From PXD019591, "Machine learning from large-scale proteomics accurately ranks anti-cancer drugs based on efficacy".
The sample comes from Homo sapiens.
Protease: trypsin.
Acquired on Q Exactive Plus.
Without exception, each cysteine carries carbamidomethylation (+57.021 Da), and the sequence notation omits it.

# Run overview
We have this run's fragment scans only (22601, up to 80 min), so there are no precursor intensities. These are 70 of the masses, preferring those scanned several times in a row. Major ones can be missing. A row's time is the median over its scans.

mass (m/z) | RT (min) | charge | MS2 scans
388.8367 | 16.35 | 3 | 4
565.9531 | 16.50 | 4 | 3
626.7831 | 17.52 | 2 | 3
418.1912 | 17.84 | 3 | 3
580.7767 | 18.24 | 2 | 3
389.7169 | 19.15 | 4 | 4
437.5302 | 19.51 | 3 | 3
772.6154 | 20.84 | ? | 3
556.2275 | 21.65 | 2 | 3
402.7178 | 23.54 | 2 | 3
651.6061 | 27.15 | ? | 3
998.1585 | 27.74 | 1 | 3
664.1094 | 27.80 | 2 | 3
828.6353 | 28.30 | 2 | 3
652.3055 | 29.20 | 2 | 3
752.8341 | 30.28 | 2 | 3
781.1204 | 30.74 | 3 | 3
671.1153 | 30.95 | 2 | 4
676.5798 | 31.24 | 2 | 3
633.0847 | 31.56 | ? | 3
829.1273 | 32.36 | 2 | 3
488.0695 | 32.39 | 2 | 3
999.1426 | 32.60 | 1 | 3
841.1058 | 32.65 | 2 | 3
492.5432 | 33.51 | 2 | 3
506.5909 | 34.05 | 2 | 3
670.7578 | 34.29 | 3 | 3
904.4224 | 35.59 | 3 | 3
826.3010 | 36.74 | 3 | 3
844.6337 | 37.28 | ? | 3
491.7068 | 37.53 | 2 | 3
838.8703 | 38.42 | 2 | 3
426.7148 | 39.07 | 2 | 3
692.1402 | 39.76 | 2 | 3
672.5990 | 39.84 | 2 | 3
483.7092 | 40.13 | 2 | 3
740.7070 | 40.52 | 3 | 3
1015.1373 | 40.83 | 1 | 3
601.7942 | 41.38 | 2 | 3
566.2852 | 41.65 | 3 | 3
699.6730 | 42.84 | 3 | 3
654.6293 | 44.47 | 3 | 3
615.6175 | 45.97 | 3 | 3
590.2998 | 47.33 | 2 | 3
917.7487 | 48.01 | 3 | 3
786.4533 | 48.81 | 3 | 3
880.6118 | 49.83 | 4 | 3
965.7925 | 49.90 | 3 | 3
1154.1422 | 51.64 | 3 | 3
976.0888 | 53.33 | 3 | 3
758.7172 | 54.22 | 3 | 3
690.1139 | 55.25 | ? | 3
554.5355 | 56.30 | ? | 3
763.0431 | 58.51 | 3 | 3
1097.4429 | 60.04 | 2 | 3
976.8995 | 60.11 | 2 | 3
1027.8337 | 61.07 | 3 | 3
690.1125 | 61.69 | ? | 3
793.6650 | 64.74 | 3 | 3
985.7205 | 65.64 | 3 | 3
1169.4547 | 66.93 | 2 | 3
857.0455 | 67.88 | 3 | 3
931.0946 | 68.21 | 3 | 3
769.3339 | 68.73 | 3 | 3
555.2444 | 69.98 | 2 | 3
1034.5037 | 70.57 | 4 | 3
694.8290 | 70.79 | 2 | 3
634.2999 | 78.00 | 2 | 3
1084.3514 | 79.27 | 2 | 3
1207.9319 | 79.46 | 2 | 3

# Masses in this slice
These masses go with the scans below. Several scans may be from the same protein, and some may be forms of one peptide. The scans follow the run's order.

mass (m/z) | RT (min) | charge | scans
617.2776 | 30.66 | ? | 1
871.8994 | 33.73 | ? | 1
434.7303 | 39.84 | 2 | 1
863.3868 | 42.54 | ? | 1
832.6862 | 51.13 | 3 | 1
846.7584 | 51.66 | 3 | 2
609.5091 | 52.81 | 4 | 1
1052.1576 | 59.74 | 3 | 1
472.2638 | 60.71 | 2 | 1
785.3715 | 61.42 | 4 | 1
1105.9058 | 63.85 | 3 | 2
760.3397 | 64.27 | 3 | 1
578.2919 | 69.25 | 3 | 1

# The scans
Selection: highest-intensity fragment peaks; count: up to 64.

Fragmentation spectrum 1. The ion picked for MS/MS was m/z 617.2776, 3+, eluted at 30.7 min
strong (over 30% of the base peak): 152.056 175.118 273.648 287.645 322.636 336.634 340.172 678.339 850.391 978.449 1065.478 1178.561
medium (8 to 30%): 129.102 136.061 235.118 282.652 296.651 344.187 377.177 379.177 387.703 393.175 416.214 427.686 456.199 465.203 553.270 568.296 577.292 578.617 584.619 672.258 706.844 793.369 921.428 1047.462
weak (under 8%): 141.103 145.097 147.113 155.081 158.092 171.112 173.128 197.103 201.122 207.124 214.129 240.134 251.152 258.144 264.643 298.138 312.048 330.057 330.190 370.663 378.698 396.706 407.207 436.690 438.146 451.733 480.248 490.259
Interpretation: GRGS(+79.97)PHLSGAGDTSISDR
Confidence in the match: high
Matched peaks:
b6++: 336.634
y11: 1065.478
b4-H3PO4: 340.172
y10: 978.449
y6: 678.339
y8: 850.391
y12: 1178.561
y1: 175.118
b6-H3PO4++: 287.645
int PH: 235.118
b6: 672.258
precursor-H3PO4+++: 584.619
y9: 921.428
b9++: 465.203
y5: 577.292
b8-H2O++: 427.686
b7-H3PO4++: 344.187
y7: 793.369
b8-H3PO4++: 387.703
y11-H2O: 1047.462
b9-H3PO4++: 416.214
b9-H2O++: 456.199
y3: 377.177
b7++: 393.175
y14++: 706.844
b8++: 436.690
b10-H3PO4++: 451.733
b4: 438.146
int PH-CO: 207.124
y4: 490.259
b11-H3PO4++: 480.248
b2-NH3: 197.103
y1-NH3: 158.092
int HL: 251.152
int LS-CO: 173.128
int LSG-H2O: 240.134
int LS: 201.122
b2: 214.129
int LSG: 258.144

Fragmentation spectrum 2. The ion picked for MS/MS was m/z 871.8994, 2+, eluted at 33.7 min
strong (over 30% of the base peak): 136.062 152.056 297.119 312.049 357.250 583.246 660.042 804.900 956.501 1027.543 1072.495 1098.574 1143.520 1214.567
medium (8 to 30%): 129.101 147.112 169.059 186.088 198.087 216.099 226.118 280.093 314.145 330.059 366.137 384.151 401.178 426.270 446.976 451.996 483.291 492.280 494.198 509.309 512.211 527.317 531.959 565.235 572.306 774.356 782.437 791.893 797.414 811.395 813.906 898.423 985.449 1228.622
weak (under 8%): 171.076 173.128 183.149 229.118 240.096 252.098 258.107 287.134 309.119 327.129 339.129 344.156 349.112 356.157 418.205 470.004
Interpretation: QGQSQAASSSSVTS(+79.97)PIK
Confidence in the match: fairly high
Matched peaks:
b3-NH3: 297.119
b6-NH3: 583.246
y10: 1072.495
y11: 1143.520
y12: 1214.567
y3: 357.250
b4-NH3: 384.151
b3: 314.145
y9: 985.449
b2: 186.088
b5-NH3: 512.211
y8: 898.423
y1-H2O: 129.101
y7: 811.395
y4-H3PO4: 426.270
y1: 147.112
y5-H3PO4: 527.317
b4: 401.178
b2-NH3: 169.059
int SQA: 287.134
int QSQ: 344.156

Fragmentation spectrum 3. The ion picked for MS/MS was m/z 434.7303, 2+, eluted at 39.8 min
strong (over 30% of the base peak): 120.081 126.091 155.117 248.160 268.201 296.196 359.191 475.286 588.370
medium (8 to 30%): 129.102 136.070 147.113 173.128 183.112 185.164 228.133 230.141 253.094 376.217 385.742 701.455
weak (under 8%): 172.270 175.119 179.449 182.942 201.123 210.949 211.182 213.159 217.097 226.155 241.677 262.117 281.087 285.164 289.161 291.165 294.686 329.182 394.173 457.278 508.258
Interpretation: S(+79.97)LLVQTK
Confidence in the match: high
Matched peaks:
y5: 588.370
y4: 475.286
b3-H3PO4: 296.196
y2: 248.160
y3-NH3: 359.191
b2-H3PO4: 183.112
y3: 376.217
y1-H2O: 129.102
precursor-H3PO4++: 385.742
int LV-CO: 185.164
y1: 147.113
int VQ: 228.133
a2: 253.094
y6: 701.455
y4-H2O: 457.278
b3: 394.173
int LV: 213.159
int VQT: 329.182
y5++: 294.686
b2: 281.087

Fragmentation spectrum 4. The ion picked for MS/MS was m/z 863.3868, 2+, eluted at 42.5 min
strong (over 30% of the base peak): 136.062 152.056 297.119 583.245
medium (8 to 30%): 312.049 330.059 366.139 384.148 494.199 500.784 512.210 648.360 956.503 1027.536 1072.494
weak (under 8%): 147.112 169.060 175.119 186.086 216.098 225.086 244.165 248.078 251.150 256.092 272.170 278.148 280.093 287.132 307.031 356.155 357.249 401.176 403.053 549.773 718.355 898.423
Compared with scan 2, this peptide measures about 17.03 Da lighter. Recurring here: scan 2's y1, y3, y8 and y10. Moved by the same mass: that scan's b2 to 169.060, b3 to 297.119, b4 to 384.148.
Interpretation: (-17.03)-QGQSQAASSSSVTS(+79.97)PIK
Confidence in the match: medium
Runners-up: (-17.03)-QGQSQAASSSSVT(+79.97)SPIK [very low]; (-17.03)-QGQSQAASSSS(+79.97)VTSPIK [very low]; (-17.03)-QGQSQAASSS(+79.97)SVTSPIK [very low]
These differ only in where the modification sits.
Matched peaks under the best match:
b3: 297.119
b6: 583.245
y10: 1072.494
b5-H2O: 494.199
b4: 384.148
b5: 512.210
b4-H2O: 366.139
int GQSQ: 401.176
y3: 357.249
y1: 147.112
y8: 898.423
b2: 169.060
b3-NH3: 280.093
a4: 356.155
int SQA: 287.132

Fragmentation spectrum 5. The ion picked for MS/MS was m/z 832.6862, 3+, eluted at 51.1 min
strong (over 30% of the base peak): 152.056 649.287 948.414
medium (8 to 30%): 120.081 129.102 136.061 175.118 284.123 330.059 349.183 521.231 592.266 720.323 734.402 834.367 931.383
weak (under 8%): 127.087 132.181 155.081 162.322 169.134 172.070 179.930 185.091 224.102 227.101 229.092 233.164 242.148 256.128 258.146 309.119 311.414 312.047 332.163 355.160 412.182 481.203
Interpretation: GNPGEQS(+79.97)PSPEQFINNAGAGDSSR
Confidence in the match: low
Runners-up: GNPGEQSPS(+79.97)PEQFINNAGAGDSSR [very low]
These differ only in where the modification sits.
Matched peaks under the best match:
y7: 649.287
y10: 948.414
y8: 720.323
F immonium: 120.081
y9: 834.367
y3: 349.183
y5: 521.231
y10-NH3: 931.383
int PGE: 284.123
y6: 592.266
y1: 175.118
int PGEQ: 412.182
int PEQ: 355.160
int PG: 155.081
b4-NH3: 309.119
int PS: 185.091
int PE: 227.101
int PG-CO: 127.087
int NN: 229.092
b2: 172.070

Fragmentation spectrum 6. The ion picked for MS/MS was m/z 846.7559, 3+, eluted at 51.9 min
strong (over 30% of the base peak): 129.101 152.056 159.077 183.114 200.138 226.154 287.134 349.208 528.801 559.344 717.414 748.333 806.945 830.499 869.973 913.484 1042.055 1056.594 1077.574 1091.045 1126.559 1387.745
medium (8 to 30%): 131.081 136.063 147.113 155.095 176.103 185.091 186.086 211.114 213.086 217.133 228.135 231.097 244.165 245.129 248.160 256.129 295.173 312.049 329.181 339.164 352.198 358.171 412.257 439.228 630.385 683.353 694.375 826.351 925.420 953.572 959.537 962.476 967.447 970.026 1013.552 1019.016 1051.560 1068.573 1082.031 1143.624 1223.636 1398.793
Interpretation: TGQAGSLSGSPKPFS(+79.97)PQ(+0.98)LSAPITTK
Confidence in the match: fairly high
Matched peaks:
y21-H3PO4++: 1042.055
y5: 559.344
y22-H3PO4++: 1077.574
y10: 1056.594
b3: 287.134
y18-H3PO4++: 913.484
y7: 717.414
y1-H2O: 129.101
b2: 159.077
y3: 349.208
y21++: 1091.045
int PK: 226.154
y22++: 1126.559
y17-H3PO4++: 869.973
y8: 830.499
y10++: 528.801
y6: 630.385
y19-H3PO4++: 970.026
y20-H3PO4++: 1013.552
b4: 358.171
y18++: 962.476
int SP: 185.091
y2: 248.160
int GQ: 186.086
y19++: 1019.016
y9: 959.537
a2: 131.081
y1: 147.113
int PF-CO: 217.133
int SAP: 256.129
int PF: 245.129
int AGSL: 329.181
y21-H2O++: 1082.031

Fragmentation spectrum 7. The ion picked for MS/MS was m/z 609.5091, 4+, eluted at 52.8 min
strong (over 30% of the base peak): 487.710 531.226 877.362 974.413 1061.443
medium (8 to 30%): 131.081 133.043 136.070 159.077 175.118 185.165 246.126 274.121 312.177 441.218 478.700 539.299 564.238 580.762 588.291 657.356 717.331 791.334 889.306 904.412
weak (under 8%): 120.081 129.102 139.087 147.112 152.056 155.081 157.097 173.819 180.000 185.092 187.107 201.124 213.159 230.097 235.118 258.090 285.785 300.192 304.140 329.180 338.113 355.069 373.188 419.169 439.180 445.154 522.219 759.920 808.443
Interpretation: SAS(+79.97)PHDVDLCLVSPCEFEHR
Confidence in the match: fairly high
Matched peaks:
y7++: 487.710
y7: 974.413
y8++: 531.226
y8: 1061.443
y6: 877.362
y2: 312.177
C(cam) immonium: 133.043
y5: 717.331
b9-H3PO4: 904.412
b8: 889.306
b8-H3PO4: 791.334
y4: 588.291
int LC-CO: 246.126
int LC: 274.121
int PHDVD: 564.238
y1: 175.118
int LV-CO: 185.165
a2: 131.081
y9++: 580.762
b2: 159.077
y3: 441.218
y7-H2O++: 478.700
int PC: 258.090
int CLV: 373.188
y6++: 439.180
int LV: 213.159
F immonium: 120.081
y8-H2O++: 522.219
int SP-CO: 157.097
int VS: 187.107
b8++: 445.154
int LVS: 300.192
int SP: 185.092
int PH: 235.118
int PC-CO: 230.097
b6++: 338.113

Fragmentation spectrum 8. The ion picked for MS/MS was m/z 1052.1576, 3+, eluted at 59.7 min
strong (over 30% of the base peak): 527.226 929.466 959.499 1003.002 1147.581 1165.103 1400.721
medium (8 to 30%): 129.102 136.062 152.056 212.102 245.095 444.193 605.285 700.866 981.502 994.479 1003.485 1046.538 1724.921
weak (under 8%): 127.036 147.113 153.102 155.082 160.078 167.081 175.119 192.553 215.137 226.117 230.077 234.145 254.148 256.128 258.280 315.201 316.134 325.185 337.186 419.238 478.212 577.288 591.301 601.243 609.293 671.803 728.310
Interpretation: NS(+79.97)PM(+15.99)AQTPPCHLPNIPGVTSPGTLIEDSK
Confidence in the match: low
Runners-up: NSPM(+15.99)AQT(+79.97)PPCHLPNIPGVTSPGTLIEDSK [very low]
These differ only in where the modification sits.
Matched peaks under the best match:
y14: 1400.721
y22++: 1165.103
y9: 959.499
y11: 1147.581
int PN: 212.102
y17: 1724.921
int PPCHL: 605.285
int PM(+15.99): 245.095
y14++: 700.866
int PM(+15.99)AQ: 444.193
y1-H2O: 129.102
y10: 1046.538
y4: 478.212
b7-H3PO4: 728.310
int PM(+15.99)A: 316.134
int LPN: 325.185
y5: 591.301
int PGV: 254.148
y2: 234.145
int PG: 155.082
y1: 147.113
int TL: 215.137
int PGT: 256.128

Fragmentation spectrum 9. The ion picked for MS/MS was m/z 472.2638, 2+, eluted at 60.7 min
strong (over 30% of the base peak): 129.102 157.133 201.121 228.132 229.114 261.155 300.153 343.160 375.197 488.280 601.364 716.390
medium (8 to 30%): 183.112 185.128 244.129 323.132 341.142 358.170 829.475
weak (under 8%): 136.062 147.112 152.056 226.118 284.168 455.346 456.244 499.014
Interpretation: (+43.01)-ALDLLNNK
Confidence in the match: fairly high
Matched peaks:
y6: 716.390
y4: 488.280
y3: 375.197
y5: 601.364
y2: 261.155
b3: 343.160
b2: 228.132
y1-H2O: 129.102
y7: 829.475
y3-NH3: 358.170
y2-NH3: 244.129
b4: 456.244
y1: 147.112

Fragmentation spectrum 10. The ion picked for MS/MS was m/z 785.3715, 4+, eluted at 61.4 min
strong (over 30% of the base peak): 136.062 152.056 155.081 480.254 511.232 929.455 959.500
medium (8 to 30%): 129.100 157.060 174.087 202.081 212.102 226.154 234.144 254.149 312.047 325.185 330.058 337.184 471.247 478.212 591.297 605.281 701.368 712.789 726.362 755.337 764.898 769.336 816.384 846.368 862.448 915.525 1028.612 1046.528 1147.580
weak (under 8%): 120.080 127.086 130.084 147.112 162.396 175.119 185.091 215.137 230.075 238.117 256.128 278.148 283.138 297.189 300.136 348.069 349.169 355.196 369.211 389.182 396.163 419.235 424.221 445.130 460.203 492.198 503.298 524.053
Interpretation: NSPMAQT(+79.97)PPCHLPNIPGVTSPGTLIEDSK
Confidence in the match: fairly high
Runners-up: NS(+79.97)PMAQTPPCHLPNIPGVTSPGTLIEDSK [very low]
These differ only in where the modification sits.
Matched peaks under the best match:
y9: 959.500
y9++: 480.254
y11: 1147.580
y10: 1046.528
y8: 862.448
y2: 234.144
y5: 591.297
int PGV: 254.149
y9-H2O++: 471.247
y4: 478.212
a2: 174.087
b2: 202.081
int LPN: 325.185
int PPCHL: 605.281
int PGTL: 369.211
y1: 147.112
y4-H2O: 460.203
int PGT: 256.128
int PGVT: 355.196
y3: 349.169
int PMA: 300.136
int PPCH: 492.198
y1-NH3: 130.084
int PGT-H2O: 238.117

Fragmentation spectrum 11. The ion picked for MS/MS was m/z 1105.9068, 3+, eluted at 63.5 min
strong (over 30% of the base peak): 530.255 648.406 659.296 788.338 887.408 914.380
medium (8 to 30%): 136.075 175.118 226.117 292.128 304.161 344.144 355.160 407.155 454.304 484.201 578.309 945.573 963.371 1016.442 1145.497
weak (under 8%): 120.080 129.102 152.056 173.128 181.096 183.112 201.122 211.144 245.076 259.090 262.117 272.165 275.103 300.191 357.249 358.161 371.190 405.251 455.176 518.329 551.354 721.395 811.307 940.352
Interpretation: TVVATSTPPPLINAQQASPGCIS(+79.97)PSLPPPPLK
Confidence in the match: fairly high
Matched peaks:
y6: 648.406
y9: 945.573
y4: 454.304
y5: 551.354
b2: 201.122
y14-H3PO4++: 721.395
y3: 357.249
a2: 173.128
b2-H2O: 183.112
b3: 300.191
y1-H2O: 129.102

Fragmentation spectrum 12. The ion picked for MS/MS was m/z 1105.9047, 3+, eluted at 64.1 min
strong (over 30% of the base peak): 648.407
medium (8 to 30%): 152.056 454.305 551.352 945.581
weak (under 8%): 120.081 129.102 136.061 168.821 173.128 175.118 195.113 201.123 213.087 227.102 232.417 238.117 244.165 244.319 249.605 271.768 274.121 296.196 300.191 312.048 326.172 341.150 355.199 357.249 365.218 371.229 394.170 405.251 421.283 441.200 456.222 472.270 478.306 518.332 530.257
Same precursor as scan 11. The peaks in common include that scan's b2, b3, y3, y4, y5, y6 and y9.
Interpretation: TVVATSTPPPLINAQQASPGCIS(+79.97)PSLPPPPLK
Confidence in the match: low
Runners-up: TVVATSTPPPLINAQQAS(+79.97)PGCISPSLPPPPLK [very low]; TVVATST(+79.97)PPPLINAQQASPGCISPSLPPPPLK [very low]
These differ only in where the modification sits.
Matched peaks under the best match:
y6: 648.407
y4: 454.305
y9: 945.581
y5: 551.352
b2: 201.123
b3: 300.191
a2: 173.128
int PPPL: 405.251
int PPPLI: 518.332
y1-H2O: 129.102
int PP: 195.113
int CI: 274.121
y3: 357.249
b4: 371.229
int PPLI: 421.283

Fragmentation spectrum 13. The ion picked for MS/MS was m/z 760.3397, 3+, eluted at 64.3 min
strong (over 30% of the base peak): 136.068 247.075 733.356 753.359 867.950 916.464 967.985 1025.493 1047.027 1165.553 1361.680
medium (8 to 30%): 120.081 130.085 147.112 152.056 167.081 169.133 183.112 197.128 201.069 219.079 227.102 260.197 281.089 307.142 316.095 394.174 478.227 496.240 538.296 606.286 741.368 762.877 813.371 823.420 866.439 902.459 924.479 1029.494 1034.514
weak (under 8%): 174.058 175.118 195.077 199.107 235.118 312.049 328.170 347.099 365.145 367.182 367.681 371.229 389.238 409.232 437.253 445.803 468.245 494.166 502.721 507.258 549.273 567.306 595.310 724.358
Interpretation: MDMS(+79.97)PLRPQNYLFGCELK
Confidence in the match: high
Matched peaks:
y14++: 867.950
y16-H3PO4++: 967.985
y17-H3PO4++: 1025.493
y6: 753.359
b2: 247.075
y5: 606.286
y15-H3PO4++: 902.459
y7: 866.439
b7-H3PO4: 813.371
y1: 147.112
a2: 219.079
F immonium: 120.081
y12++: 762.877
y2: 260.197
y1-NH3: 130.085
y8: 1029.494
int GCE: 347.099
y3-H2O: 371.229
y4: 549.273
int FGCE: 494.166
y3: 389.238

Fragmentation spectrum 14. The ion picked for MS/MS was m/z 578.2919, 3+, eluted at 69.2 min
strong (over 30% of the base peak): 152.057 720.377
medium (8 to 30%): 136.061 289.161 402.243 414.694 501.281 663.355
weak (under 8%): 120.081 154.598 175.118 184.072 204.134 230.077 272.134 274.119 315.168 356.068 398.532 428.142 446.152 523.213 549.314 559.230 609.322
Interpretation: N(+0.98)NSELLNNLGNFINR
Confidence in the match: medium
Runners-up: NN(+0.98)SELLNNLGNFINR [very low]
These differ only in where the modification sits.
Matched peaks under the best match:
y6: 720.377
y3: 402.243
y5: 663.355
y2: 289.161
y4: 549.314
F immonium: 120.081
b5: 559.230
b4-H2O: 428.142
y1: 175.118
y2-NH3: 272.134
b2: 230.077
b4: 446.152

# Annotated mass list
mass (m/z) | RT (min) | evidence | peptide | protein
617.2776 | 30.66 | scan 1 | GRGS(+79.97)PHLSGAGDTSISDR | CCDC9
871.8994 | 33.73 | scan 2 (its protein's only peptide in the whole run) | QGQSQAASSSSVTS(+79.97)PIK | CCNT2 (rests on one peptide)
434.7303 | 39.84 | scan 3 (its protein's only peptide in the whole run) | S(+79.97)LLVQTK | RPL3 (rests on one peptide)
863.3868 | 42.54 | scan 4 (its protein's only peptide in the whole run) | (-17.03)-QGQSQAASSSSVTS(+79.97)PIK (site uncertain) | CCNT2 (rests on one peptide)
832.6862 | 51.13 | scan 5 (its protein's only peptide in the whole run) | GNPGEQS(+79.97)PSPEQFINNAGAGDSSR (site uncertain) | CEP41 (rests on one peptide)
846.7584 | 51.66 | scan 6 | TGQAGSLSGSPKPFS(+79.97)PQ(+0.98)LSAPITTK | ZMYND8
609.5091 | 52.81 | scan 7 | SAS(+79.97)PHDVDLCLVSPCEFEHR | MAP1S
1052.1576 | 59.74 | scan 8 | NS(+79.97)PM(+15.99)AQTPPCHLPNIPGVTSPGTLIEDSK (site uncertain) | EIF4EBP2
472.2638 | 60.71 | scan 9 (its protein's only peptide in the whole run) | (+43.01)-ALDLLNNK | HEATR1 (rests on one peptide)
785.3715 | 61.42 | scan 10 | NSPMAQT(+79.97)PPCHLPNIPGVTSPGTLIEDSK (site uncertain) | EIF4EBP2
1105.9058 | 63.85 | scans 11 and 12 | TVVATSTPPPLINAQQASPGCIS(+79.97)PSLPPPPLK | RREB1
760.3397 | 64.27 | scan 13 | MDMS(+79.97)PLRPQNYLFGCELK | NPM1
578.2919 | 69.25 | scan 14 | N(+0.98)NSELLNNLGNFINR (site uncertain) | MARS1